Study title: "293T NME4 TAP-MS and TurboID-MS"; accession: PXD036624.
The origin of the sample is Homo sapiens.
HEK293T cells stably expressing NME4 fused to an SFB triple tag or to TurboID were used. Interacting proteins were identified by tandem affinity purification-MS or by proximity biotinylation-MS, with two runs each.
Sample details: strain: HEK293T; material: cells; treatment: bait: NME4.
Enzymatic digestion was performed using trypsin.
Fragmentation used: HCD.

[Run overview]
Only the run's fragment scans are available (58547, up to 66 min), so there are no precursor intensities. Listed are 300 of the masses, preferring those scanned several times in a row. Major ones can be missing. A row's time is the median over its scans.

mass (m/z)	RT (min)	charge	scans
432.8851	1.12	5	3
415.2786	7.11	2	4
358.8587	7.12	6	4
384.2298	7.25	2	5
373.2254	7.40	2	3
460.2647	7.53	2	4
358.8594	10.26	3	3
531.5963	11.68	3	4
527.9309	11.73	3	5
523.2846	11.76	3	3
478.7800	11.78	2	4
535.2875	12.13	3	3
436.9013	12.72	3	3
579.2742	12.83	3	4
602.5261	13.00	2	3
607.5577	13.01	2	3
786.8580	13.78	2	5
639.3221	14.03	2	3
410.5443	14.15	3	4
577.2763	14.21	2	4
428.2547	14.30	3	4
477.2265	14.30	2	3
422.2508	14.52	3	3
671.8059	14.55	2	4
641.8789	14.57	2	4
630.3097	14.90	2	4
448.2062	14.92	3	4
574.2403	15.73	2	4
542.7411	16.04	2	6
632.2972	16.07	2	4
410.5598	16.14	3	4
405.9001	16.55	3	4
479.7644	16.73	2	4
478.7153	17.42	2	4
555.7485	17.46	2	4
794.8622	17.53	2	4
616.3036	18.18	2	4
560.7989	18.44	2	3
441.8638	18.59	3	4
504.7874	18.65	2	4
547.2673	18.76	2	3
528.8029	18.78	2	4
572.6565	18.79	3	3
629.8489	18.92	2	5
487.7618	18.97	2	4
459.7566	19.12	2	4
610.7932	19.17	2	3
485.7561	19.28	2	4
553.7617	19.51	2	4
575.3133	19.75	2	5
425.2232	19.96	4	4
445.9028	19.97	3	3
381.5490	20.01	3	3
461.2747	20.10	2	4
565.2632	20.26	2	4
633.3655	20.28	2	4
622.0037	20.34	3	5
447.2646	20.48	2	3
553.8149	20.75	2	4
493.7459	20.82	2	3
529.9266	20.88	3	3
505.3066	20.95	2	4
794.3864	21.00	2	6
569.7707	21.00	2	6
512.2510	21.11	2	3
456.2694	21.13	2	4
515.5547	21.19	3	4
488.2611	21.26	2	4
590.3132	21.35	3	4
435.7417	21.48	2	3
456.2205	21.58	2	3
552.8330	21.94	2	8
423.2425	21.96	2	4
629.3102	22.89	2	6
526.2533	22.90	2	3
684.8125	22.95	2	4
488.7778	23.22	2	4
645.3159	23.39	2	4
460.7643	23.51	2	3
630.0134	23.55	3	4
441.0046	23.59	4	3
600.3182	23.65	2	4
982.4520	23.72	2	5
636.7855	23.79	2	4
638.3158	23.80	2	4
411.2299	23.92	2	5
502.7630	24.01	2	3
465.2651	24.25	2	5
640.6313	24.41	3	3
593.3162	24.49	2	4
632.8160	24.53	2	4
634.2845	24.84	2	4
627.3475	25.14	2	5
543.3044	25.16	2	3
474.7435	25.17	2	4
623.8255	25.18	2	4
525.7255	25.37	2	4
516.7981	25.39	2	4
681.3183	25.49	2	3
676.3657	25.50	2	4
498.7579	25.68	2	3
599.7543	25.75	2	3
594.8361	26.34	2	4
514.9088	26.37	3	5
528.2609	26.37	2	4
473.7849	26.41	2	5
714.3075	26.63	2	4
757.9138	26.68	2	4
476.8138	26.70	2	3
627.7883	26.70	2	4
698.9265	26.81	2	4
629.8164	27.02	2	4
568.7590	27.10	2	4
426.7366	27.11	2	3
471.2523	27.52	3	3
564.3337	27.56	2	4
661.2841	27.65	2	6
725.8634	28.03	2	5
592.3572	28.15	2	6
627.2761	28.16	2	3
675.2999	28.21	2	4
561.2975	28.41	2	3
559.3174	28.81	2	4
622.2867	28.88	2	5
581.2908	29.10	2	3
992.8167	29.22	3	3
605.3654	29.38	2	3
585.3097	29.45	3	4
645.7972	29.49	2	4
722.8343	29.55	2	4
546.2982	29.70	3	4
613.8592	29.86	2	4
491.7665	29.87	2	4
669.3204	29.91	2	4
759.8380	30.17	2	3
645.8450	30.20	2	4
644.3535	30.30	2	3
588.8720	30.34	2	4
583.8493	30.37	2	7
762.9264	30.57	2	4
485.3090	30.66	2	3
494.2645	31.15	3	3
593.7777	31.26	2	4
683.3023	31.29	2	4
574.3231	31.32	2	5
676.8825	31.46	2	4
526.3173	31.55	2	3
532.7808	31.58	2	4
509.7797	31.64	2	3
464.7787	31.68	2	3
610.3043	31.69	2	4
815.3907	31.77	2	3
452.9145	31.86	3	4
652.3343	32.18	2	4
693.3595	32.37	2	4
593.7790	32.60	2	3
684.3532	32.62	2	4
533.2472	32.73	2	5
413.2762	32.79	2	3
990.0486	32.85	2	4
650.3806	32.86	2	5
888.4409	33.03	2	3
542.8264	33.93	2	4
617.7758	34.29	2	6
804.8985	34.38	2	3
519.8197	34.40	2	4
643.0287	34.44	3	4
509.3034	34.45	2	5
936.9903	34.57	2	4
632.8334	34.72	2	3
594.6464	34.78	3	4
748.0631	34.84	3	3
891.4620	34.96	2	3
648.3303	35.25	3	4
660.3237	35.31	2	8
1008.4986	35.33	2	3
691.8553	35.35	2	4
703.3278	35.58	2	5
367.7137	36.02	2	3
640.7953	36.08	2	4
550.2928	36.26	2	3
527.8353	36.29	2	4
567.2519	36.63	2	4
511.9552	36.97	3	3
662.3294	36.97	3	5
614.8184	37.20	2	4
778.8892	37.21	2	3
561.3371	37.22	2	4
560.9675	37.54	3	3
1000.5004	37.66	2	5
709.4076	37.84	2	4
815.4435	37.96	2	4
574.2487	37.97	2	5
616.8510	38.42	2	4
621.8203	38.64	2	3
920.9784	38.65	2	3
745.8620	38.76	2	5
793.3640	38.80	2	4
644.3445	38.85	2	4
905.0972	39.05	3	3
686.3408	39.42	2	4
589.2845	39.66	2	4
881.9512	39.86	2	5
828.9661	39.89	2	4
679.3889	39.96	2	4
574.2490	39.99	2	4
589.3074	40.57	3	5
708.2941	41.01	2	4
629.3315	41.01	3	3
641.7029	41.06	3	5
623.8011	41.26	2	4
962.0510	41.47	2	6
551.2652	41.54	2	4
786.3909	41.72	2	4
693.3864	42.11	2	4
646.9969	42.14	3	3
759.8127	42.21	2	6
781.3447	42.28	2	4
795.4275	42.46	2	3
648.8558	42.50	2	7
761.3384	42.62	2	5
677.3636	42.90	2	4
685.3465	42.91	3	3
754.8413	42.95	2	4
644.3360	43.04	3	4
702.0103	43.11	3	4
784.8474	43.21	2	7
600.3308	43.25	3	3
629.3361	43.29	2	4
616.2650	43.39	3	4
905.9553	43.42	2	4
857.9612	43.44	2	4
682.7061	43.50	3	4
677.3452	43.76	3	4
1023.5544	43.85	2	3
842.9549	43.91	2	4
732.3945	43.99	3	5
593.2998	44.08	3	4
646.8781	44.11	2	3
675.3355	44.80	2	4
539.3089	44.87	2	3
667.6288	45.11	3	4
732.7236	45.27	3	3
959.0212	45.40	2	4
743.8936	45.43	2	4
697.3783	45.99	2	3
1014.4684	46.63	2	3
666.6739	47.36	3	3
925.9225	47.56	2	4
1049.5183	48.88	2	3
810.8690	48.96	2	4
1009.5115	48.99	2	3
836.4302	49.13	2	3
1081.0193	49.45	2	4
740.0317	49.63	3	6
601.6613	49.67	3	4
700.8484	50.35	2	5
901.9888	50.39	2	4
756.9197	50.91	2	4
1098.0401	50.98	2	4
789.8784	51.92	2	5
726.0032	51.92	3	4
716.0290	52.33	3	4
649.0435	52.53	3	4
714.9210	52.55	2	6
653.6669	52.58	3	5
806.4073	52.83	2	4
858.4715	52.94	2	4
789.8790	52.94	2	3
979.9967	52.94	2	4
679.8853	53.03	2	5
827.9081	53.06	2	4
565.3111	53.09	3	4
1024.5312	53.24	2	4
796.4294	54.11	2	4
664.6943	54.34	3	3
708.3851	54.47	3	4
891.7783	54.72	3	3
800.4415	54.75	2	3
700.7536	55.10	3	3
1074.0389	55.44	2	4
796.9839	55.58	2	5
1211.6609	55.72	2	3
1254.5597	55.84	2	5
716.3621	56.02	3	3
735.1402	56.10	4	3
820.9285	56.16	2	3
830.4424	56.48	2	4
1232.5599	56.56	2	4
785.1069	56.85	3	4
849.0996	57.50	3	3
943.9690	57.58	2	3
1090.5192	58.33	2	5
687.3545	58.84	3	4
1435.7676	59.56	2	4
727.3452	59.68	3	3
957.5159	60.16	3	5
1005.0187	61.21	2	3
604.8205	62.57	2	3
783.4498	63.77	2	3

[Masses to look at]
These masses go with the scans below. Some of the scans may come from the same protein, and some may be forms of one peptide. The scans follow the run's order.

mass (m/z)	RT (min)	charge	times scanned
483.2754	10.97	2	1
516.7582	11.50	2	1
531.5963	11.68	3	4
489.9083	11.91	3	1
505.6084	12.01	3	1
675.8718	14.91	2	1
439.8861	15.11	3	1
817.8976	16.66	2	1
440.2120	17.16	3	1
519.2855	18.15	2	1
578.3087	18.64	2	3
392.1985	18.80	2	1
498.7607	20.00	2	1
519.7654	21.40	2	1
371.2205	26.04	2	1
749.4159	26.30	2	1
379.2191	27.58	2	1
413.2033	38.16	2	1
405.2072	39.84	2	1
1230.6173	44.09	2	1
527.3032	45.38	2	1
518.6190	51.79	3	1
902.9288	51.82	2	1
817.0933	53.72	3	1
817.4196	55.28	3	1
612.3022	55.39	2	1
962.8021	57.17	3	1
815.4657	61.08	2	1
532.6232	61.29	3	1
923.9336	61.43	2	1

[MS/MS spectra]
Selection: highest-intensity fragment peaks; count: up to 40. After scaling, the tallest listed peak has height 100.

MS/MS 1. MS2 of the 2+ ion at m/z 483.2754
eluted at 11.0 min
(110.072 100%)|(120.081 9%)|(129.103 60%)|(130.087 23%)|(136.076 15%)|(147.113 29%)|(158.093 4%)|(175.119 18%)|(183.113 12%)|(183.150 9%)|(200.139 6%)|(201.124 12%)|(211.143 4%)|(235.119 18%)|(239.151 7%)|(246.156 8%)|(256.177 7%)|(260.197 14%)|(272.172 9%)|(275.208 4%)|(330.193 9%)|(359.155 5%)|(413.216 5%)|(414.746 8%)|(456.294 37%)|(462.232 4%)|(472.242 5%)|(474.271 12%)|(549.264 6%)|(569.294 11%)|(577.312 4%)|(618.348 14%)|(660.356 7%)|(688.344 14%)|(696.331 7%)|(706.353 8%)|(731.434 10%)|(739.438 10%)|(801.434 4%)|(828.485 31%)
Peptide matches:
- HPLTQELK, very high, 99%
Source protein: Small ribosomal subunit protein bS6m (MRPS6, P82932)
Fragment matches: 110.072 Imm-H; 129.103 y1-H2O; 130.087 y1-NH3; 147.113 y1; 183.150 internal PL-CO; 211.143 internal PL; 235.119 b2; 260.197 y2; 330.193 b3-H2O; 359.155 internal TQE; 414.746 y7^2; 472.242 internal LTQE; 474.271 precursor-H2O^2; 569.294 internal PLTQE; 577.312 b5; 618.348 y5; 688.344 b6-H2O; 706.353 b6; 731.434 y6; 801.434 b7-H2O; 828.485 y7

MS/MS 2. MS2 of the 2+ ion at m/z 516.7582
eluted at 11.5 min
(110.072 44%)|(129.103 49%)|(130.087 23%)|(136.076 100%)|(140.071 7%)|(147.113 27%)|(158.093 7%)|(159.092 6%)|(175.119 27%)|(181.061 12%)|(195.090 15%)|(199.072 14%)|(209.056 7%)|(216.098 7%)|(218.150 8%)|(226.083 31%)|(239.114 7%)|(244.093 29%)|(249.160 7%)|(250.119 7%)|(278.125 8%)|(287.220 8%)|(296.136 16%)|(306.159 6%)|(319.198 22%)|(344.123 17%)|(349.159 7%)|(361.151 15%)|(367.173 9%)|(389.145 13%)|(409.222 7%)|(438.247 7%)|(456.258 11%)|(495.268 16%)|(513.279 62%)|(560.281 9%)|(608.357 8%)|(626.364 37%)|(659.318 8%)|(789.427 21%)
Peptide matches:
- ENYLGHTAK, very high, 99%
Source protein: Stress-70 protein, mitochondrial (HSPA9, P38646)
Fragment matches: 110.072 Imm-H; 129.103 y1-H2O; 130.087 y1-NH3; 136.076 Imm-Y; 147.113 y1; 195.090 internal GH; 216.098 a2; 218.150 y2; 226.083 b2-H2O; 239.114 internal HT; 244.093 b2; 278.125 internal GHT-H2O; 296.136 internal GHT; 319.198 y3; 367.173 internal GHTA; 389.145 b3-H2O; 409.222 internal LGHT; 438.247 y4-H2O; 456.258 y4; 495.268 y5-H2O; 513.279 y5; 608.357 y6-H2O; 626.364 y6; 789.427 y7

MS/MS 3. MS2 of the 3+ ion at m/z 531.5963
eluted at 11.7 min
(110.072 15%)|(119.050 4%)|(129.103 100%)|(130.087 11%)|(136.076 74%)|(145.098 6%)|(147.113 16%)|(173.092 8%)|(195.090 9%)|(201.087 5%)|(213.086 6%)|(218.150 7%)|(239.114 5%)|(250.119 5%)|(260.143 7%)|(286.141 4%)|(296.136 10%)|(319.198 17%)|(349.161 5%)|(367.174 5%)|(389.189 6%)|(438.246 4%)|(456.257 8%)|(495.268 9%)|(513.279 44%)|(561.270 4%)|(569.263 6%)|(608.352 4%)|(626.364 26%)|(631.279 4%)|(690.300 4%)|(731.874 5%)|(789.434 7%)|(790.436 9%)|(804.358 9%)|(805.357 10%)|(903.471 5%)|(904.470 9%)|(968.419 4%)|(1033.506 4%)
Relative to scan 2, the neutral mass is about 560.27 Da heavier. Shared peaks include that scan's y1, y2, y3, y4, y5, y6 and y7. Shifted by that mass: that scan's b2 to 804.358 (b7 here).
Peptide matches:
- MKETAENYLGHTAK, very high, 99%
Source protein: Stress-70 protein, mitochondrial (HSPA9, P38646)
Fragment matches: 110.072 Imm-H; 129.103 y1-H2O; 130.087 y1-NH3; 136.076 Imm-Y; 145.098 internal TA-CO; 147.113 y1; 173.092 internal TA; 195.090 internal GH; 201.087 internal AE; 218.150 y2; 239.114 internal HT; 260.143 b2; 296.136 internal GHT; 319.198 y3; 367.174 internal GHTA; 389.189 b3; 438.246 y4-H2O; 456.257 y4; 495.268 y5-H2O; 513.279 y5; 561.270 b5; 569.263 b10^2; 608.352 y6-H2O; 626.364 y6; 789.434 y7; 804.358 b7; 903.471 y8

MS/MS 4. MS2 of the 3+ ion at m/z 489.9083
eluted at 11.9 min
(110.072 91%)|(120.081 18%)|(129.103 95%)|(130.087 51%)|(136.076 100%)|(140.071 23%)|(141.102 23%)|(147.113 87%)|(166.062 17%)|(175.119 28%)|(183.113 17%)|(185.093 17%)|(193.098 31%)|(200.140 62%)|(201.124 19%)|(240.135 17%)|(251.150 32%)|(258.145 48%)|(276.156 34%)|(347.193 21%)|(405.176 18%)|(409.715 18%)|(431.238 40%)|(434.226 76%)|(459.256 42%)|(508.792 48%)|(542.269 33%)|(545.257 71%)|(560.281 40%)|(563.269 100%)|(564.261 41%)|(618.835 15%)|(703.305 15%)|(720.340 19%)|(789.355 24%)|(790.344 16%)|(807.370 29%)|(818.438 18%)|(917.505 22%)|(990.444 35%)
Peptide matches:
- NIIHGSDS[Dehydrated]VESAEK, very low, 35%
- NIIHGSD[Dehydrated]SVESAEK, very low, 25%
- NIIHGS[Dehydrated]DSVESAEK, very low, 25%
Source protein: Nucleoside diphosphate kinase A (NME1, P15531)
Fragment matches for the first candidate: 110.072 Imm-H; 129.103 y1-H2O; 130.087 y1-NH3; 147.113 y1; 200.140 a2; 251.150 internal IH; 258.145 y2-H2O; 276.156 y2; 347.193 y3; 434.226 y4; 545.257 y5-H2O; 563.269 y5; 720.340 b7-NH3; 789.355 b8-NH3; 990.444 y10

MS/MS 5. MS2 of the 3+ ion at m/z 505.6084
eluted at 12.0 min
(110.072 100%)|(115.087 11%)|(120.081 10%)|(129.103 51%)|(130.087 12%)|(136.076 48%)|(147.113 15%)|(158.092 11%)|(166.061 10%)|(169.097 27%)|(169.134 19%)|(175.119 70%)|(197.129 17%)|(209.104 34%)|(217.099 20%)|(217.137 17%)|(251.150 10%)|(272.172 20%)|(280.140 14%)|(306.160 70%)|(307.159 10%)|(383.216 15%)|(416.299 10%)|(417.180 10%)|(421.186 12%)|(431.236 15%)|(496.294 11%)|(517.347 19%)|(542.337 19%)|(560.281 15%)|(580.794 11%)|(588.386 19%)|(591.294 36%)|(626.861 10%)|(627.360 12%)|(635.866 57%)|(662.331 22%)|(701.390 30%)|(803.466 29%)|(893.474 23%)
Peptide matches:
- [Acetyl]-AMQRPETAATLKR, moderate, 75%
- anything else, very low, 25%
Source protein: Small ribosomal subunit protein bS6m (MRPS6, P82932), if the peptide is right
Fragment matches: 158.092 y1-NH3; 175.119 y1; 217.099 a2; 416.299 y3; 517.347 y4; 588.386 y5; 626.861 y11-H2O^2; 627.360 y11-NH3^2; 635.866 y11^2; 701.390 y12^2

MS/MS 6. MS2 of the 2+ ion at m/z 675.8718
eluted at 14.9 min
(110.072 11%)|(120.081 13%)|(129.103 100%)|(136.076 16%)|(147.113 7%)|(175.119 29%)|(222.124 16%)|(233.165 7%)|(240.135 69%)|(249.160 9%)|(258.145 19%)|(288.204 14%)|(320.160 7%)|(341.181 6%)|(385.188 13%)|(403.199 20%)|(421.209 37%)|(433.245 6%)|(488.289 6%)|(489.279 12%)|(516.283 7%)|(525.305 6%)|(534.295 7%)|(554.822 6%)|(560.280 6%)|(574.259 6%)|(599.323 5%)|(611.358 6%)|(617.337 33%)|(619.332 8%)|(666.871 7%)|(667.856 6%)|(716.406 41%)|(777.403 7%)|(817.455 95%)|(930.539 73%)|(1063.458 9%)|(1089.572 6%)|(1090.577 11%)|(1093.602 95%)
Peptide matches:
- EKYLTVQNTVR, very high, 99%
Source protein: Acyl-coenzyme A thioesterase 9, mitochondrial (ACOT9, Q9Y305)
Fragment matches: 136.076 Imm-Y; 175.119 y1; 240.135 b2-H2O; 258.145 b2; 403.199 b3-H2O; 421.209 b3; 489.279 y4; 516.283 b4-H2O; 534.295 b4; 599.323 y5-H2O; 611.358 y10^2; 617.337 y5; 666.871 precursor-H2O^2; 716.406 y6; 817.455 y7; 930.539 y8; 1093.602 y9

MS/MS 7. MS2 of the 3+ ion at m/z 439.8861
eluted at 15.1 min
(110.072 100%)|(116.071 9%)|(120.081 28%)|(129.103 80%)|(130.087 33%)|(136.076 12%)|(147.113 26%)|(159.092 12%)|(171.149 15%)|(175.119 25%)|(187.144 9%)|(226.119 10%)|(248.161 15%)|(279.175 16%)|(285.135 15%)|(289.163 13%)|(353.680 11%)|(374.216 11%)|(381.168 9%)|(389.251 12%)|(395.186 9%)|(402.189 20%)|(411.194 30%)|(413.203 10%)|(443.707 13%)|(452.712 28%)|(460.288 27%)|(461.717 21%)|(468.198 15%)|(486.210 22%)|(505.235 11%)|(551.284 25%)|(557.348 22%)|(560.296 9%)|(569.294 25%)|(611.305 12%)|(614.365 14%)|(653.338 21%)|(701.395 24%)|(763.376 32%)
Peptide matches:
- HFNSMSGPATLR, very high, 99%
Source protein: Acyl-coenzyme A thioesterase 9, mitochondrial (ACOT9, Q9Y305)
Fragment matches: 110.072 Imm-H; 120.081 Imm-F; 175.119 y1; 226.119 internal GPA; 279.175 y5^2; 285.135 b2; 381.168 b3-H2O; 389.251 y3; 460.288 y4; 468.198 b4-H2O; 486.210 b4; 614.365 y6; 701.395 y7

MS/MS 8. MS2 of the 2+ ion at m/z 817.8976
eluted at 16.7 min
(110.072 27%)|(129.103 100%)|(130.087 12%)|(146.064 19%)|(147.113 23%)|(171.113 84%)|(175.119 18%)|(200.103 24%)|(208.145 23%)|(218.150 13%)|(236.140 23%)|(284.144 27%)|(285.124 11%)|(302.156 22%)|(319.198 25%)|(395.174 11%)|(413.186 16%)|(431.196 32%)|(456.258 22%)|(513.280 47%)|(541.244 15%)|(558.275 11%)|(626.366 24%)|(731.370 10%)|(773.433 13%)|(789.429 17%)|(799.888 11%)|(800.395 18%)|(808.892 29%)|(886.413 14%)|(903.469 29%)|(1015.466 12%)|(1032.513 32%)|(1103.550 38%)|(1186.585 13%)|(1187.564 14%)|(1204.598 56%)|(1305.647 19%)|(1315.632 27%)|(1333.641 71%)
Compared with scan 3, this peptide measures about 42.01 Da heavier. Shared peaks include scan 3's y1, y2, y3, y4, y5, y6, y7 and y8. Shifted by that mass: scan 3's b2 to 302.156, b3 to 431.196.
Peptide matches:
- [Delta:H(2)C(2)]-M[Oxidation]KETAENYLGHTAK, high, 85%
- anything else, very low, 15%
Source protein: Stress-70 protein, mitochondrial (HSPA9, P38646)
Fragment matches: 110.072 Imm-H; 129.103 y1-H2O; 130.087 y1-NH3; 146.064 a1; 147.113 y1; 171.113 internal LG; 218.150 y2; 284.144 b2-H2O; 285.124 b2-NH3; 302.156 b2; 319.198 y3; 413.186 b3-H2O; 431.196 b3; 456.258 y4; 513.280 y5; 626.366 y6; 731.370 y13^2; 789.429 y7; 808.892 precursor-H2O^2; 903.469 y8; 1032.513 y9; 1103.550 y10; 1186.585 y11-H2O; 1187.564 y11-NH3; 1204.598 y11; 1315.632 y12-H2O; 1333.641 y12

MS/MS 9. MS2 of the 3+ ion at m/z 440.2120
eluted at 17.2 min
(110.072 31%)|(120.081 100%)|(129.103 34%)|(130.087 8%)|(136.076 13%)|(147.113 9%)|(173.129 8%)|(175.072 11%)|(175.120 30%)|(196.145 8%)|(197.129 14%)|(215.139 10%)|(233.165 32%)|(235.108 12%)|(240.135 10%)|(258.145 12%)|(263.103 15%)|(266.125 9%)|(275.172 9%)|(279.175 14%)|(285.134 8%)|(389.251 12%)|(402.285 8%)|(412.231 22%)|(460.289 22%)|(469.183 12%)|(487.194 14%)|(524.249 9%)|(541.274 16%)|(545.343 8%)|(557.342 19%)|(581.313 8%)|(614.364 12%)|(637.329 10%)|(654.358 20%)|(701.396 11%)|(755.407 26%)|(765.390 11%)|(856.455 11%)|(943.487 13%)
Against scan 7, the neutral mass is about 0.98 Da heavier. The peaks in common include scan 7's b2, y1, y3, y4, y5^2, y6 and y7. Moved by the same mass: scan 7's b4 to 487.194.
Peptide matches:
- HFN[Deamidated]SMSGPATLR, high, 95%
Source protein: Acyl-coenzyme A thioesterase 9, mitochondrial (ACOT9, Q9Y305)
Fragment matches: 110.072 Imm-H; 120.081 Imm-F; 175.120 y1; 197.129 internal TL-H2O; 215.139 internal TL; 235.108 internal FN[Deamidated]-CO; 263.103 internal FN[Deamidated]; 279.175 y5^2; 285.134 b2; 389.251 y3; 460.289 y4; 469.183 b4-H2O; 487.194 b4; 557.342 y5; 614.364 y6; 701.396 y7

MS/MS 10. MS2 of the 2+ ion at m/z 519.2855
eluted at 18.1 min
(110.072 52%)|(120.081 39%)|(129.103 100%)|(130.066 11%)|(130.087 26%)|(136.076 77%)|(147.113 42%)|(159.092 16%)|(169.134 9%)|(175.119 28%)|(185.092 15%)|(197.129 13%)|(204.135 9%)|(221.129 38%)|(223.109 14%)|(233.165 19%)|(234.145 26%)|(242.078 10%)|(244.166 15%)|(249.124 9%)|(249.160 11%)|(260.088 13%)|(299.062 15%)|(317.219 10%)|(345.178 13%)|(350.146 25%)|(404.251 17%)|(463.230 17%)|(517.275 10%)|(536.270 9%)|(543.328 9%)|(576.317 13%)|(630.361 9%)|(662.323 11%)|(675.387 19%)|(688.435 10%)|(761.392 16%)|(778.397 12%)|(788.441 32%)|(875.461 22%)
Peptide matches:
- [Delta:H(2)C(2)]-DAHLLVESK, moderate, 75%
- anything else, very low, 25%
Source protein: Leucine-rich PPR motif-containing protein, mitochondrial (LRPPRC, P42704), if the peptide is right
Fragment matches: 110.072 Imm-H; 129.103 y1-H2O; 130.087 y1-NH3; 147.113 y1; 185.092 a2; 234.145 y2; 345.178 y3-H2O; 350.146 b3; 463.230 b4; 576.317 b5; 675.387 b6; 688.435 y6

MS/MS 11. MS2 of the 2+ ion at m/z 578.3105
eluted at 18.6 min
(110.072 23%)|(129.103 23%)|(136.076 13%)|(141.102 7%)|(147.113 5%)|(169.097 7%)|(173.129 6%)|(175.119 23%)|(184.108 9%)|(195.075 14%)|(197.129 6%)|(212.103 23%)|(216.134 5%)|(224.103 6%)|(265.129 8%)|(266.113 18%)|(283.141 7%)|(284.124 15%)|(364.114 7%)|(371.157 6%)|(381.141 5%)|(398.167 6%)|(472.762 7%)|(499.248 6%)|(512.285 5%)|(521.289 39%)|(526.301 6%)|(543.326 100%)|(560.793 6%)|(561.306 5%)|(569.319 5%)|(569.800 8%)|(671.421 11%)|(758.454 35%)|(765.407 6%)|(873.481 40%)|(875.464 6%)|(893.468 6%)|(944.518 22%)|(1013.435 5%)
Peptide matches:
- NPADSKPGTIR, very high, 99%
Source protein: Nucleoside diphosphate kinase A (NME1, P15531) (or a close relative)
Fragment matches: 141.102 internal PA-CO; 169.097 internal PA; 175.119 y1; 184.108 a2; 195.075 b2-NH3; 212.103 b2; 216.134 internal SK; 265.129 b3-H2O; 266.113 b3-NH3; 283.141 b3; 284.124 internal PAD; 371.157 internal PADS; 381.141 b4-NH3; 398.167 b4; 472.762 y9^2; 499.248 internal PADSK; 512.285 y10-H2O^2; 521.289 y10^2; 526.301 y5-NH3; 543.326 y5; 569.800 precursor-NH3^2; 671.421 y6; 758.454 y7; 873.481 y8; 944.518 y9

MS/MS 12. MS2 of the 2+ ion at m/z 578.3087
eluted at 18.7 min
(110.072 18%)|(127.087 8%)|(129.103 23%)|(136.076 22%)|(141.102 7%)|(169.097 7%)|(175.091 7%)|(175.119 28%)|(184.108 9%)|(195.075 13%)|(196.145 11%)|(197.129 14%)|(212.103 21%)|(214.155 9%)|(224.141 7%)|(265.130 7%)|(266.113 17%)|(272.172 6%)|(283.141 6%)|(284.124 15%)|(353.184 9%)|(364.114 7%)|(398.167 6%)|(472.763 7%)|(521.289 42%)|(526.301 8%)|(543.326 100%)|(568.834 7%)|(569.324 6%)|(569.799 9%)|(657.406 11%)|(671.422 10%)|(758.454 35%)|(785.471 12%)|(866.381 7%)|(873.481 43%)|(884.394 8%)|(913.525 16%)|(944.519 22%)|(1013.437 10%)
Same precursor as scan 11 and at about the same time. Shared peaks include scan 11's y1, y5, y6, y7, y8, y9, y9^2 and y10^2.
Peptide matches:
- NPADSKPGTIR, very high, 99%
Source protein: Nucleoside diphosphate kinase A (NME1, P15531) (or a close relative)
Fragment matches: 141.102 internal PA-CO; 169.097 internal PA; 175.119 y1; 184.108 a2; 195.075 b2-NH3; 212.103 b2; 265.130 b3-H2O; 266.113 b3-NH3; 283.141 b3; 284.124 internal PAD; 398.167 b4; 472.763 y9^2; 521.289 y10^2; 526.301 y5-NH3; 543.326 y5; 569.799 precursor-NH3^2; 671.422 y6; 758.454 y7; 873.481 y8; 944.519 y9

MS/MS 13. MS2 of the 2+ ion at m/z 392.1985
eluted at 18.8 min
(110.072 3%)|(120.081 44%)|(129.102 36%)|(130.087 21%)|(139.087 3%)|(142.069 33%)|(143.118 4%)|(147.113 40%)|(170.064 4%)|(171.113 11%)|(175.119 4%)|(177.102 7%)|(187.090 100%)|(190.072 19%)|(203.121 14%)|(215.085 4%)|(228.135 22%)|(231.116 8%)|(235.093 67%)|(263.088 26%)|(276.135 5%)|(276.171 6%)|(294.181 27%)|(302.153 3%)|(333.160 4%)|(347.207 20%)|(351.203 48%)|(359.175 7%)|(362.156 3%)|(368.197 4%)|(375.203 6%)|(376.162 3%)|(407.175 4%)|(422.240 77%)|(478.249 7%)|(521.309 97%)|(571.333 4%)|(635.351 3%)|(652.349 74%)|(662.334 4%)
Peptide matches:
- MMVAGFK, very high, 99%
Source protein: Heterogeneous nuclear ribonucleoprotein U (HNRNPU, Q00839)
Fragment matches: 120.081 Imm-F; 129.102 y1-H2O; 130.087 y1-NH3; 143.118 internal VA-CO; 147.113 y1; 171.113 internal VA; 203.121 internal MV-CO; 228.135 internal VAG; 231.116 internal MV; 235.093 a2; 263.088 b2; 276.135 internal AGF; 276.171 y2-H2O; 294.181 y2; 302.153 internal MVA; 351.203 y3; 359.175 internal MVAG; 362.156 b3; 375.203 internal VAGF; 422.240 y4; 521.309 y5; 652.349 y6

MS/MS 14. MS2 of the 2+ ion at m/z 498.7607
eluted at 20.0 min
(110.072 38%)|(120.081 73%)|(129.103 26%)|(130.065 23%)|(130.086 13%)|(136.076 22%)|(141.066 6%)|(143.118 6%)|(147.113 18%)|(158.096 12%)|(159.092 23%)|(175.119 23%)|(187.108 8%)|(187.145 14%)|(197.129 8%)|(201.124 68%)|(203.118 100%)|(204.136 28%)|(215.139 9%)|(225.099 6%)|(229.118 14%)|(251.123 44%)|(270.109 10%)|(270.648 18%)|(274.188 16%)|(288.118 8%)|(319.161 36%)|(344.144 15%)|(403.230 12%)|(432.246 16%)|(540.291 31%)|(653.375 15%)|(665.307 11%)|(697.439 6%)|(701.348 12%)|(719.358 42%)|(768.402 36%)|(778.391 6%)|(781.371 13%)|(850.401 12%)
Peptide matches:
- DIDIHEVR, very high, 99%
Source protein: Heterogeneous nuclear ribonucleoprotein U (HNRNPU, Q00839)
Fragment matches: 110.072 Imm-H; 175.119 y1; 201.124 a2; 229.118 b2; 270.648 y4^2; 274.188 y2; 344.144 b3; 403.230 y3; 540.291 y4; 653.375 y5; 768.402 y6

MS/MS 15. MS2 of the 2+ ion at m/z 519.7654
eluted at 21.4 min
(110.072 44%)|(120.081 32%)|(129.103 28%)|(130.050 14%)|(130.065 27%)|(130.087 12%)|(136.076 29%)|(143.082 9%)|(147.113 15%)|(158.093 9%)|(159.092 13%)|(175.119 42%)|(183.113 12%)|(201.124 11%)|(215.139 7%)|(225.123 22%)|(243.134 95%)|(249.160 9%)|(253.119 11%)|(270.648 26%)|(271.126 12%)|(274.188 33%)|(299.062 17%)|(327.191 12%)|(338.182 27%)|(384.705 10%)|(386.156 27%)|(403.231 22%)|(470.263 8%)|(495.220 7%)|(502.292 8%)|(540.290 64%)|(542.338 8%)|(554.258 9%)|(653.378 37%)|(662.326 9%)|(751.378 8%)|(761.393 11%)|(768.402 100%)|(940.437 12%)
Compared with scan 14, this peptide measures about 42.01 Da heavier. Recurring here: scan 14's y1, y2, y3, y4, y4^2, y5 and y6. Shifted by that mass: scan 14's b2 to 271.126, b3 to 386.156.
Peptide matches:
- [Acetyl]-DIDIHEVR, moderate, 80%
- anything else, very low, 20%
Source protein: Heterogeneous nuclear ribonucleoprotein U (HNRNPU, Q00839), if the peptide is right
Fragment matches: 110.072 Imm-H; 130.050 a1; 158.093 y1-NH3; 175.119 y1; 243.134 a2; 253.119 b2-H2O; 270.648 y4^2; 271.126 b2; 274.188 y2; 327.191 y5^2; 384.705 y6^2; 386.156 b3; 403.231 y3; 495.220 internal DIHE; 540.290 y4; 653.378 y5; 751.378 y6-NH3; 768.402 y6

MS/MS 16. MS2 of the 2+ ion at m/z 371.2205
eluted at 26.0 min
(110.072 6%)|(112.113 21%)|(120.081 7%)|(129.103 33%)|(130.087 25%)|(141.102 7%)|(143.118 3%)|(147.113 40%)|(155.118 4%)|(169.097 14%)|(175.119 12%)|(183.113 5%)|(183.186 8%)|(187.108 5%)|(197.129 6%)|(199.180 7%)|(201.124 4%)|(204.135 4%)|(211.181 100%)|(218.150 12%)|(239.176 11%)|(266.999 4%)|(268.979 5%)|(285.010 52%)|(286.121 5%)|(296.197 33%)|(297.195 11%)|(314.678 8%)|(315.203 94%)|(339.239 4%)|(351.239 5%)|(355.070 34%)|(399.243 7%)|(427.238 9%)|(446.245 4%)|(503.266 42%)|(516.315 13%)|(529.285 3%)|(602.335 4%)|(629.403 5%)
Peptide matches:
- [Delta:H(2)C(2)]-LVGMPAK, high, 90%
Source protein: Stress-70 protein, mitochondrial (HSPA9, P38646)
Fragment matches: 112.113 a1; 129.103 y1-H2O; 130.087 y1-NH3; 141.102 internal PA-CO; 147.113 y1; 169.097 internal PA; 201.124 y2-NH3; 211.181 a2; 218.150 y2; 239.176 b2; 286.121 internal GMP; 296.197 b3; 297.195 y3-H2O; 315.203 y3; 399.243 a4; 427.238 b4; 446.245 y4; 503.266 y5; 602.335 y6

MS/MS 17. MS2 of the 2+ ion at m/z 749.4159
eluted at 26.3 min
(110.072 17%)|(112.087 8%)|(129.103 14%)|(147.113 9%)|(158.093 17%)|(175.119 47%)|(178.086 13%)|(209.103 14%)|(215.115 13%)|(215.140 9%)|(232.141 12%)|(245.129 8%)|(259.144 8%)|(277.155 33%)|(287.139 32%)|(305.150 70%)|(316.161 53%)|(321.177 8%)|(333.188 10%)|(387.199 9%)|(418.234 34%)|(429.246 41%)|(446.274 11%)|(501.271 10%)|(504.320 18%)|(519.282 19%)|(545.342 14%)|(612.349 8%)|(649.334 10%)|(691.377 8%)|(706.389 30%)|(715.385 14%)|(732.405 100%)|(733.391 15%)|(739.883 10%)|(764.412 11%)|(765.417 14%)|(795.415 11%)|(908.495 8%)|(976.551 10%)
Peptide matches:
- HANAKPFEVPFLK, high, 90%
Source protein: ADP-sugar pyrophosphatase (NUDT5, Q9UKK9)
Fragment matches: 110.072 Imm-H; 129.103 y1-H2O; 147.113 y1; 209.103 b2; 504.320 y4; 976.551 y8

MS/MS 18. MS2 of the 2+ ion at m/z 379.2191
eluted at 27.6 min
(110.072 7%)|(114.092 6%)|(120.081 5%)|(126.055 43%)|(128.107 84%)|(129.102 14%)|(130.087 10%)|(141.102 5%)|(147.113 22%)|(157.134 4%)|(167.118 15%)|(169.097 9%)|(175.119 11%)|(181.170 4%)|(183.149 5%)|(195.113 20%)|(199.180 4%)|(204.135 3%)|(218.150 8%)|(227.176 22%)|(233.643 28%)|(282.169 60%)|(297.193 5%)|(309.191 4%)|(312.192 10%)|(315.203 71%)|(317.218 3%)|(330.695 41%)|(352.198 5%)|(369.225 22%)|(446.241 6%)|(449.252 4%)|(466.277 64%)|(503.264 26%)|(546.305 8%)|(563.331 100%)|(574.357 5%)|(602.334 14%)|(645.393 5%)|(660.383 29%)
Relative to scan 16, the neutral mass is about 16.00 Da heavier. Recurring here: that scan's y1, y2, y3, y4, y5 and y6. Shifted by that mass: scan 16's b3 to 312.192.
Peptide matches:
- [Acetyl]-LVGMPAK, high, 90%
Source protein: Stress-70 protein, mitochondrial (HSPA9, P38646)
Fragment matches: 128.107 a1; 129.102 y1-H2O; 130.087 y1-NH3; 147.113 y1; 218.150 y2; 227.176 a2; 297.193 y3-H2O; 312.192 b3; 315.203 y3; 446.241 y4; 503.264 y5; 602.334 y6

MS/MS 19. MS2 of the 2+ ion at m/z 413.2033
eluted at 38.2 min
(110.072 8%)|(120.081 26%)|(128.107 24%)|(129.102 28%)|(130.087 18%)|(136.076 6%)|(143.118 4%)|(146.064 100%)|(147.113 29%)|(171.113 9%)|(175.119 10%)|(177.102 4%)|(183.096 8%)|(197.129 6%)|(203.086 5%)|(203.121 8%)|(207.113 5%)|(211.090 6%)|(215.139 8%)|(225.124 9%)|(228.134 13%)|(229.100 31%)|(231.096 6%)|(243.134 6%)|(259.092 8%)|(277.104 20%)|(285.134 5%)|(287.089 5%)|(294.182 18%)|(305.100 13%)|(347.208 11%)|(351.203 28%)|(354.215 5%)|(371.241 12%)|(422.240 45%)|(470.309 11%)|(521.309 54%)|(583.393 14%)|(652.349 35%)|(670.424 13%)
Against scan 13, the neutral mass is about 42.01 Da heavier. The peaks in common include scan 13's y1, y2, y3, y4, y5 and y6. Shifted by that mass: scan 13's b2 to 305.100.
Peptide matches:
- [Acetyl]-MMVAGFK, moderate, 80%
- anything else, very low, 20%
Source protein: Heterogeneous nuclear ribonucleoprotein U (HNRNPU, Q00839), if the peptide is right
Fragment matches: 120.081 Imm-F; 129.102 y1-H2O; 130.087 y1-NH3; 143.118 internal VA-CO; 146.064 a1; 147.113 y1; 171.113 internal VA; 228.134 internal VAG; 277.104 a2; 287.089 b2-H2O; 294.182 y2; 305.100 b2; 351.203 y3; 422.240 y4; 521.309 y5; 652.349 y6

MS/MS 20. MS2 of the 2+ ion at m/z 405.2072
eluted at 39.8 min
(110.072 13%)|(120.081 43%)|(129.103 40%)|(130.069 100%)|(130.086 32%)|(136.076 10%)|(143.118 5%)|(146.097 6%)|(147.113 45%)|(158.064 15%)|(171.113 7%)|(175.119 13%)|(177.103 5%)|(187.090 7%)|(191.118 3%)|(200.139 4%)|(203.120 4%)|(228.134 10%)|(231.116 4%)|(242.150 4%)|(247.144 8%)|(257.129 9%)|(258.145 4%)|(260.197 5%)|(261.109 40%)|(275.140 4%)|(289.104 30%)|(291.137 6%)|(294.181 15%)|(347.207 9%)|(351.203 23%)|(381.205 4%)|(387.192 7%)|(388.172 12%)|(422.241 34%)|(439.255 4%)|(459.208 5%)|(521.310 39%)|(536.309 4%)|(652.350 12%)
Compared with scan 13, this peptide measures about 26.02 Da heavier. Recurring here: scan 13's y1, y2, y3, y4, y5 and y6. Moved by the same mass: scan 13's b2 to 289.104, b3 to 388.172.
Peptide matches:
- [Delta:H(2)C(2)]-MMVAGFK, high, 85%
- anything else, very low, 15%
Source protein: Heterogeneous nuclear ribonucleoprotein U (HNRNPU, Q00839)
Fragment matches: 120.081 Imm-F; 129.103 y1-H2O; 130.069 a1; 130.086 y1-NH3; 143.118 internal VA-CO; 147.113 y1; 158.064 b1; 171.113 internal VA; 203.120 internal MV-CO; 228.134 internal VAG; 231.116 internal MV; 261.109 a2; 289.104 b2; 294.181 y2; 351.203 y3; 388.172 b3; 422.241 y4; 459.208 b4; 521.310 y5; 652.350 y6

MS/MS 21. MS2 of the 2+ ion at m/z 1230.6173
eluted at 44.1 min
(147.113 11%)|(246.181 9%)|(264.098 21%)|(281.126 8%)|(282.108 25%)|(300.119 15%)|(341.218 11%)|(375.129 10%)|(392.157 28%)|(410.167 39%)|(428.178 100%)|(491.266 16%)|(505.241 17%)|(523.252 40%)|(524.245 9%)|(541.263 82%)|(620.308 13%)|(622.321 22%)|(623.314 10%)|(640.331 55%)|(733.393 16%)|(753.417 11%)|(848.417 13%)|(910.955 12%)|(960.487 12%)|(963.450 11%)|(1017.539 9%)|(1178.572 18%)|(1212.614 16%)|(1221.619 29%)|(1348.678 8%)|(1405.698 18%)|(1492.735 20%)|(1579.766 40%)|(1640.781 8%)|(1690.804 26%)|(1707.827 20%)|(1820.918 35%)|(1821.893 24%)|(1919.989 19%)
Peptide matches:
- [Acetyl]-EQQIVIQSSGGLSKDDIENMVK, moderate, 80%
- anything else, very low, 20%
Source protein: Stress-70 protein, mitochondrial (HSPA9, P38646), if the peptide is right
Fragment matches: 147.113 y1; 246.181 y2; 282.108 b2-H2O; 300.119 b2; 341.218 internal QIV; 410.167 b3-H2O; 428.178 b3; 491.266 y4; 523.252 b4-H2O; 541.263 b4; 620.308 y5; 622.321 b5-H2O; 640.331 b5; 733.393 y6; 753.417 b6; 848.417 y7; 910.955 y17^2; 960.487 y18^2; 963.450 y8; 1178.572 y10; 1221.619 precursor-H2O^2; 1348.678 y12; 1405.698 y13; 1492.735 y14; 1579.766 y15; 1690.804 y16-NH3; 1707.827 y16; 1820.918 y17; 1919.989 y18

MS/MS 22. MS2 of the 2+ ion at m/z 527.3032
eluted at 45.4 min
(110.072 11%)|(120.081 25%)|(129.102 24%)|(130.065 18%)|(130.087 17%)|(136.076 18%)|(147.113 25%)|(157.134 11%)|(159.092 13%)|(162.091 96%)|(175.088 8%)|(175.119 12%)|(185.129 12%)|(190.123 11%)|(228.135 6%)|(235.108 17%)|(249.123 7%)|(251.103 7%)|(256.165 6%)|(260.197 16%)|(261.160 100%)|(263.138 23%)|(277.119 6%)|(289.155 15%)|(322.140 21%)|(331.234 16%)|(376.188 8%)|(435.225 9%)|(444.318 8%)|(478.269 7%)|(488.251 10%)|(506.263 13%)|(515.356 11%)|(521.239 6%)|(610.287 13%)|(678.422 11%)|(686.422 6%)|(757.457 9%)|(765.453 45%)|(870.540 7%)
Peptide matches:
- [Delta:H(2)C(2)]-VYSYALALK, high, 85%
- anything else, very low, 15%
Source protein: ADP-sugar pyrophosphatase (NUDT5, Q9UKK9)
Fragment matches: 129.102 y1-H2O; 130.087 y1-NH3; 136.076 Imm-Y; 147.113 y1; 157.134 internal AL-CO; 185.129 internal AL; 235.108 internal YA; 251.103 internal YS; 256.165 internal ALA; 260.197 y2; 261.160 a2; 289.155 b2; 322.140 internal SYA; 331.234 y3; 376.188 b3; 435.225 internal SYAL; 444.318 y4; 515.356 y5; 521.239 b4-H2O; 610.287 b5; 678.422 y6; 765.453 y7

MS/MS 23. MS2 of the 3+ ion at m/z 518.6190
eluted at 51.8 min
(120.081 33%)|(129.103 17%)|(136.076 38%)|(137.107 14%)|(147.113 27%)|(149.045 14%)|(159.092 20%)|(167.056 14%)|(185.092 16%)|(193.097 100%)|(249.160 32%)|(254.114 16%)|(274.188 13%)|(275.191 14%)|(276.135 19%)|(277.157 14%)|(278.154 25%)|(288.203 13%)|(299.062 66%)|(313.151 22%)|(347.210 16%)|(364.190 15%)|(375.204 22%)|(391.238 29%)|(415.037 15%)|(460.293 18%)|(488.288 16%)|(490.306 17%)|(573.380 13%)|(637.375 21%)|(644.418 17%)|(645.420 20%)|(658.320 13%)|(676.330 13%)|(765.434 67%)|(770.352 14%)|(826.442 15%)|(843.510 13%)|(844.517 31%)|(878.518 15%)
Peptide matches:
- LYSPSQIGAFVLMK, very high, 99%
Source protein: Stress-70 protein, mitochondrial (HSPA9, P38646)
Fragment matches: 120.081 Imm-F; 129.103 y1-H2O; 136.076 Imm-Y; 147.113 y1; 249.160 a2; 276.135 internal GAF; 277.157 b2; 278.154 y2; 313.151 internal PSQ; 364.190 b3; 375.204 internal GAFV; 391.238 y3; 490.306 y4; 637.375 y5; 658.320 b6-H2O; 676.330 b6; 765.434 y7; 878.518 y8

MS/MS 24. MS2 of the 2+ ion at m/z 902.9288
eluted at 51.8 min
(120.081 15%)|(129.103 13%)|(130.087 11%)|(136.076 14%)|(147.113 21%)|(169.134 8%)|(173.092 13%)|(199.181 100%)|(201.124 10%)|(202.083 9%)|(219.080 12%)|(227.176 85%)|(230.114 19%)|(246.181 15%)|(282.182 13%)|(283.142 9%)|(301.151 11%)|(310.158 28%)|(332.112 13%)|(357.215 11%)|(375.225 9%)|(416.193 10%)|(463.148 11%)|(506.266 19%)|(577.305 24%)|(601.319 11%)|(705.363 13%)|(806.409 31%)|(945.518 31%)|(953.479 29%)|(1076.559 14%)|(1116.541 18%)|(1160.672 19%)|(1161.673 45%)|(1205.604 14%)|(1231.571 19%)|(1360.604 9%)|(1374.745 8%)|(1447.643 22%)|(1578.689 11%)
Peptide matches:
- LLMSEDYFTQAMEVK, very high, 99%
Source protein: Leucine-rich PPR motif-containing protein, mitochondrial (LRPPRC, P42704)
Fragment matches: 120.081 Imm-F; 129.103 y1-H2O; 130.087 y1-NH3; 136.076 Imm-Y; 147.113 y1; 199.181 a2; 219.080 internal MS; 227.176 b2; 230.114 internal TQ; 246.181 y2; 283.142 internal TQA-H2O; 301.151 internal TQA; 332.112 internal SED; 357.215 y3-H2O; 375.225 y3; 463.148 internal MSED; 506.266 y4; 577.305 y5; 705.363 y6; 806.409 y7; 953.479 y8; 1116.541 y9; 1231.571 y10; 1360.604 y11; 1447.643 y12; 1578.689 y13

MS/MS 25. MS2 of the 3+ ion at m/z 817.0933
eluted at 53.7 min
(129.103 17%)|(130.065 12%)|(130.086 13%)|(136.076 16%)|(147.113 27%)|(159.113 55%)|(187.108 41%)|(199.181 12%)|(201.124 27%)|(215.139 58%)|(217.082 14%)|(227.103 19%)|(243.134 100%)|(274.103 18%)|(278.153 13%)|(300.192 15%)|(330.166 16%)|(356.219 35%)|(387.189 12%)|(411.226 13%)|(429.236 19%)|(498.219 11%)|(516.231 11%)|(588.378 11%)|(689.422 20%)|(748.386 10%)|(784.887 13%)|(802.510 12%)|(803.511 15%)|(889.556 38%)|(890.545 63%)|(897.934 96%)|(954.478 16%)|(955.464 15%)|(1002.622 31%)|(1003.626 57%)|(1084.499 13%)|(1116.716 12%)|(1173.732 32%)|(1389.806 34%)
Peptide matches:
- SVLELIPELNEKEEAYNSLMK, very high, 99%
Source protein: Leucine-rich PPR motif-containing protein, mitochondrial (LRPPRC, P42704)
Fragment matches: 129.103 y1-H2O; 130.086 y1-NH3; 136.076 Imm-Y; 147.113 y1; 159.113 a2; 187.108 b2; 278.153 y2; 300.192 b3; 356.219 internal LEL; 387.189 internal EKE; 411.226 b4-H2O; 429.236 b4; 784.887 y13^2; 897.934 y15^2; 954.478 y16^2; 955.464 y8; 1084.499 y9
Further peaks fit a co-eluting peptide: IESEGLLSLTTQLVK (2+), giving 243.134 b2; 330.166 b3; 516.231 b5; 689.422 y6; 802.510 y7; 1002.622 y9

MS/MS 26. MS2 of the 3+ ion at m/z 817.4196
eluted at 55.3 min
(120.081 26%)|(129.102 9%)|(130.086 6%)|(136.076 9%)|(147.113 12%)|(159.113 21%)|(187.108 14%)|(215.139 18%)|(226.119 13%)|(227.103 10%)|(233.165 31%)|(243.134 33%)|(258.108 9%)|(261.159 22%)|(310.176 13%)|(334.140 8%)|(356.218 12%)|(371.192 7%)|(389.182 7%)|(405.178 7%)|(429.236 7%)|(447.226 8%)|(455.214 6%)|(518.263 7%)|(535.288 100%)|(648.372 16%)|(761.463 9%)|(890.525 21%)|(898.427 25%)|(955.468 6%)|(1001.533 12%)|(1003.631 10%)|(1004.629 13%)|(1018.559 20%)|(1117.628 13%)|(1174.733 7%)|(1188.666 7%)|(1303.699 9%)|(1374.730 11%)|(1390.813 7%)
Relative to scan 25, the neutral mass is about 0.98 Da heavier. Shared peaks include that scan's b2, b4 and y1. Shifted by that mass, divided by the ion's charge: scan 25's y15^2 to 898.427.
Peptide matches:
- SVLELIPELN[Deamidated]EKEEAYNSLMK, moderate, 70%
- SVLELIPELNEKEEAYN[Deamidated]SLMK, very low, 10%
- anything else, very low, 20%
Source protein: Leucine-rich PPR motif-containing protein, mitochondrial (LRPPRC, P42704), if the peptide is right
Fragment matches for the first candidate: 129.102 y1-H2O; 130.086 y1-NH3; 136.076 Imm-Y; 147.113 y1; 159.113 a2; 187.108 b2; 429.236 b4; 898.427 y15^2

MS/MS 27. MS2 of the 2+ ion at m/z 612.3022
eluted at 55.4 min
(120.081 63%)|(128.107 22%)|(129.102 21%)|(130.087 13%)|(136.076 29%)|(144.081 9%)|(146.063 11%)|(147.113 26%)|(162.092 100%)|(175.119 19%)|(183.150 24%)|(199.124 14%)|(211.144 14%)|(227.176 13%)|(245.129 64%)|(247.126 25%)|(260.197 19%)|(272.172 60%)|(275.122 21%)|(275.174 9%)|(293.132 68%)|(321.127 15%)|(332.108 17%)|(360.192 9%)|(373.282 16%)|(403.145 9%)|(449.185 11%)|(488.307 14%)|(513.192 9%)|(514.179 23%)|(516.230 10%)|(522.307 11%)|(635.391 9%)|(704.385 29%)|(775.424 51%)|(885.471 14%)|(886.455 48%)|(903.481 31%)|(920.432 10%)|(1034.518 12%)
Peptide matches:
- [Acetyl]-FMQASEDLLK, high, 85%
- anything else, very low, 15%
Source protein: Nucleoside diphosphate kinase A (NME1, P15531) (or a close relative)
Fragment matches: 120.081 Imm-F; 129.102 y1-H2O; 130.087 y1-NH3; 147.113 y1; 162.092 a1; 227.176 internal LL; 260.197 y2; 293.132 a2; 321.127 b2; 332.108 internal SED; 373.282 y3; 403.145 internal ASED; 449.185 b3; 488.307 y4; 704.385 y6; 775.424 y7; 885.471 y8-H2O; 886.455 y8-NH3; 903.481 y8; 1034.518 y9

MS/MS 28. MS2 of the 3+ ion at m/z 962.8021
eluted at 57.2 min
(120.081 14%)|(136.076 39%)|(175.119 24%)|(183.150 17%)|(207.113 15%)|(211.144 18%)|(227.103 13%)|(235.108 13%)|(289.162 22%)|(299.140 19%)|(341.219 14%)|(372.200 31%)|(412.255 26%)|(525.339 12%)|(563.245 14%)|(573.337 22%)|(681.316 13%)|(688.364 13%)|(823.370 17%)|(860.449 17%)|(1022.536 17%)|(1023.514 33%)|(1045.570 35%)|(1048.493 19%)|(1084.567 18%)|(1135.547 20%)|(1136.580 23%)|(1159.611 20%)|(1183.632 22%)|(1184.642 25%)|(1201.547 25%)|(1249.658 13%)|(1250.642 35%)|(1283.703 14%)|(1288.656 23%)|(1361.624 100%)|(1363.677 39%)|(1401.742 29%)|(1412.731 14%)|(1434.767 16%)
Peptide matches:
- [Carbamyl]-DSENKGPAFVNPLIPESPEEEELFR, very low, 20%
- DSENK[Carbamyl]GPAFVNPLIPESPEEEELFR, very low, 5%
- anything else, moderate, 75%
Source protein: Acyl-coenzyme A thioesterase 9, mitochondrial (ACOT9, Q9Y305), if the peptide is right
Fragment matches for the first candidate: 120.081 Imm-F; 175.119 y1; 681.316 y11^2; 1048.493 y8; 1361.624 y11

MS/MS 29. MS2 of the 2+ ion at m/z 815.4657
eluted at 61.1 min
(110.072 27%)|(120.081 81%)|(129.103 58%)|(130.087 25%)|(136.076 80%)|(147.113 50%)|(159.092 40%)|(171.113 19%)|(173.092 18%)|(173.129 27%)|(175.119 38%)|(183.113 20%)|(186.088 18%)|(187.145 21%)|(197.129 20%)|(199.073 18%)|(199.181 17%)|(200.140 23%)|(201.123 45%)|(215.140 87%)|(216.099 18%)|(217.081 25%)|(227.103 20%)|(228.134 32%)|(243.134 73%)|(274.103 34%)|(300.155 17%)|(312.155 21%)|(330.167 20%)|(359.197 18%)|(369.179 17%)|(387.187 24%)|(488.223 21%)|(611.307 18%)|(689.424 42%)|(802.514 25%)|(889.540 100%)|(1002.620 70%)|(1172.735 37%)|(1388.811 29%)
Peptide matches: unassigned

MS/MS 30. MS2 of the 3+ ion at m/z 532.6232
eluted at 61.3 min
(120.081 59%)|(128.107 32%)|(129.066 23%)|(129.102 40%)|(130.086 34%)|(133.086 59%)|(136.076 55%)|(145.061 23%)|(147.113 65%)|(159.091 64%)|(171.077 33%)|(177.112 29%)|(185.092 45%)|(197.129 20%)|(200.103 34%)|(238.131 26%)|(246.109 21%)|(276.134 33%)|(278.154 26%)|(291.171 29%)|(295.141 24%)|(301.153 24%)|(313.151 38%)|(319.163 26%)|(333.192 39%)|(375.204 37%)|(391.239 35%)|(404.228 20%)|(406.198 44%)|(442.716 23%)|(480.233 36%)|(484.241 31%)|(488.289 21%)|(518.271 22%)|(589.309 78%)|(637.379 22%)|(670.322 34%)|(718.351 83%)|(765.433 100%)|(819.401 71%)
Against scan 23, this peptide measures about 42.01 Da heavier. Shared peaks include that scan's y1, y2, y3, y5 and y7. Moved by the same mass: that scan's b2 to 319.163, b3 to 406.198, b6 to 718.351.
Peptide matches:
- [Acetyl]-LYSPSQIGAFVLMK, high, 90%
Source protein: Stress-70 protein, mitochondrial (HSPA9, P38646)
Fragment matches: 120.081 Imm-F; 128.107 a1; 129.066 internal GA; 129.102 y1-H2O; 130.086 y1-NH3; 136.076 Imm-Y; 147.113 y1; 185.092 internal SP; 276.134 internal GAF; 278.154 y2; 291.171 a2; 295.141 internal PSQ-H2O; 301.153 b2-H2O; 313.151 internal PSQ; 319.163 b2; 375.204 internal GAFV; 391.239 y3; 406.198 b3; 637.379 y5; 718.351 b6; 765.433 y7

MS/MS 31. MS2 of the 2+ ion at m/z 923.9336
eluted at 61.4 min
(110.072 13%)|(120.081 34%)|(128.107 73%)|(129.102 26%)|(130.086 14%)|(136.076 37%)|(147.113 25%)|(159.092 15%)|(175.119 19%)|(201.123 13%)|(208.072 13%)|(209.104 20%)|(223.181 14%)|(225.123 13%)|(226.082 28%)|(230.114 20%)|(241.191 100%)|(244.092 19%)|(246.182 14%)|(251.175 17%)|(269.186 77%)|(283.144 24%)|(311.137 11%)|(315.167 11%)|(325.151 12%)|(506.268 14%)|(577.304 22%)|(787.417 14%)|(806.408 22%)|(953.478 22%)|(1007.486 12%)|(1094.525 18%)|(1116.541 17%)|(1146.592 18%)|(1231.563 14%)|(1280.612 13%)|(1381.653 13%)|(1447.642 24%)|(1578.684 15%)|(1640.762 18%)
Relative to scan 24, the neutral mass is about 42.01 Da heavier. Shared peaks include that scan's y4, y5, y7, y8, y9, y10, y12 and y13. Shifted by that mass: scan 24's b2 to 269.186.
Peptide matches:
- [Acetyl]-LLMSEDYFTQAMEVK, moderate, 70%
- anything else, very low, 30%
Source protein: Leucine-rich PPR motif-containing protein, mitochondrial (LRPPRC, P42704), if the peptide is right
Fragment matches: 120.081 Imm-F; 128.107 a1; 129.102 y1-H2O; 130.086 y1-NH3; 136.076 Imm-Y; 147.113 y1; 230.114 internal TQ; 241.191 a2; 246.182 y2; 251.175 b2-H2O; 269.186 b2; 283.144 internal YF-CO; 311.137 internal YF; 506.268 y4; 577.304 y5; 806.408 y7; 953.478 y8; 1116.541 y9; 1231.563 y10; 1447.642 y12; 1578.684 y13

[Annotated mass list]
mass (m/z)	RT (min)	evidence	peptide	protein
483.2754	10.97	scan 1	HPLTQELK	MRPS6
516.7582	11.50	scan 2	ENYLGHTAK	HSPA9
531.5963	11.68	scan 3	MKETAENYLGHTAK	HSPA9
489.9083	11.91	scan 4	NIIHGSDS[Dehydrated]VESAEK (site uncertain)	NME1
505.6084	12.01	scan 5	[Acetyl]-AMQRPETAATLKR (uncertain)	MRPS6, if the peptide is right
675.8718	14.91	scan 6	EKYLTVQNTVR	ACOT9
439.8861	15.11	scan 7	HFNSMSGPATLR	ACOT9
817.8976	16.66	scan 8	[Delta:H(2)C(2)]-M[Oxidation]KETAENYLGHTAK	HSPA9
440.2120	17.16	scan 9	HFN[Deamidated]SMSGPATLR	ACOT9
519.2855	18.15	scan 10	[Delta:H(2)C(2)]-DAHLLVESK (uncertain)	LRPPRC, if the peptide is right
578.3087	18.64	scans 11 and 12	NPADSKPGTIR	NME1 (or a close relative)
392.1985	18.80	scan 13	MMVAGFK	HNRNPU
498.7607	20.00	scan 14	DIDIHEVR	HNRNPU
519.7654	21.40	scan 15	[Acetyl]-DIDIHEVR (uncertain)	HNRNPU, if the peptide is right
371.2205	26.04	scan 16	[Delta:H(2)C(2)]-LVGMPAK	HSPA9
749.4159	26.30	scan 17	HANAKPFEVPFLK	NUDT5
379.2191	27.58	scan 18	[Acetyl]-LVGMPAK	HSPA9
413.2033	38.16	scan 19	[Acetyl]-MMVAGFK (uncertain)	HNRNPU, if the peptide is right
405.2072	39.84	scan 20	[Delta:H(2)C(2)]-MMVAGFK	HNRNPU
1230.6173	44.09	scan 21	[Acetyl]-EQQIVIQSSGGLSKDDIENMVK (uncertain)	HSPA9, if the peptide is right
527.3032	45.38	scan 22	[Delta:H(2)C(2)]-VYSYALALK	NUDT5
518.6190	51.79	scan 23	LYSPSQIGAFVLMK	HSPA9
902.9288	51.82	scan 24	LLMSEDYFTQAMEVK	LRPPRC
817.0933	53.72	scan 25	SVLELIPELNEKEEAYNSLMK	LRPPRC
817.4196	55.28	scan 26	SVLELIPELN[Deamidated]EKEEAYNSLMK (uncertain)	LRPPRC, if the peptide is right
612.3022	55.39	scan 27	[Acetyl]-FMQASEDLLK	NME1 (or a close relative)
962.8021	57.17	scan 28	[Carbamyl]-DSENKGPAFVNPLIPESPEEEELFR (only a guess)	ACOT9, if the peptide is right
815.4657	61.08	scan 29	not assigned	-
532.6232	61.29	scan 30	[Acetyl]-LYSPSQIGAFVLMK	HSPA9
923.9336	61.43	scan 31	[Acetyl]-LLMSEDYFTQAMEVK (uncertain)	LRPPRC, if the peptide is right

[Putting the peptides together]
- Scans 2, 3, 8, 16, 18, 23 and 30: 4 peptides of Stress-70 protein, mitochondrial (HSPA9, P38646). These scans cover residues 100-106 and 160-187 of its 679 residues. Scan 21 may belong here too.
- Scans 4, 11, 12 and 27: 3 peptides of Nucleoside diphosphate kinase A (NME1, P15531). These scans cover residues 40-49, 95-105 and 115-128 of its 152 residues. 2 of the peptides could also come from a close relative.
- Scans 6, 7 and 9: 2 peptides of Acyl-coenzyme A thioesterase 9, mitochondrial (ACOT9, Q9Y305). These scans cover residues 102-112 and 421-432 of its 439 residues. Scan 28 may belong here too.
- Scans 13, 14 and 20: 2 peptides of Heterogeneous nuclear ribonucleoprotein U (HNRNPU, Q00839). These scans cover residues 353-360 and 537-543 of its 825 residues. Scans 15 and 19 may belong here too.
- Scans 17 and 22: 2 peptides of ADP-sugar pyrophosphatase (NUDT5, Q9UKK9). These scans cover residues 197-218 of its 219 residues.
- Scans 24 and 25: 2 peptides of Leucine-rich PPR motif-containing protein, mitochondrial (LRPPRC, P42704). These scans cover residues 1076-1090 and 1306-1326 of its 1394 residues. Scans 10, 26 and 31 may belong here too.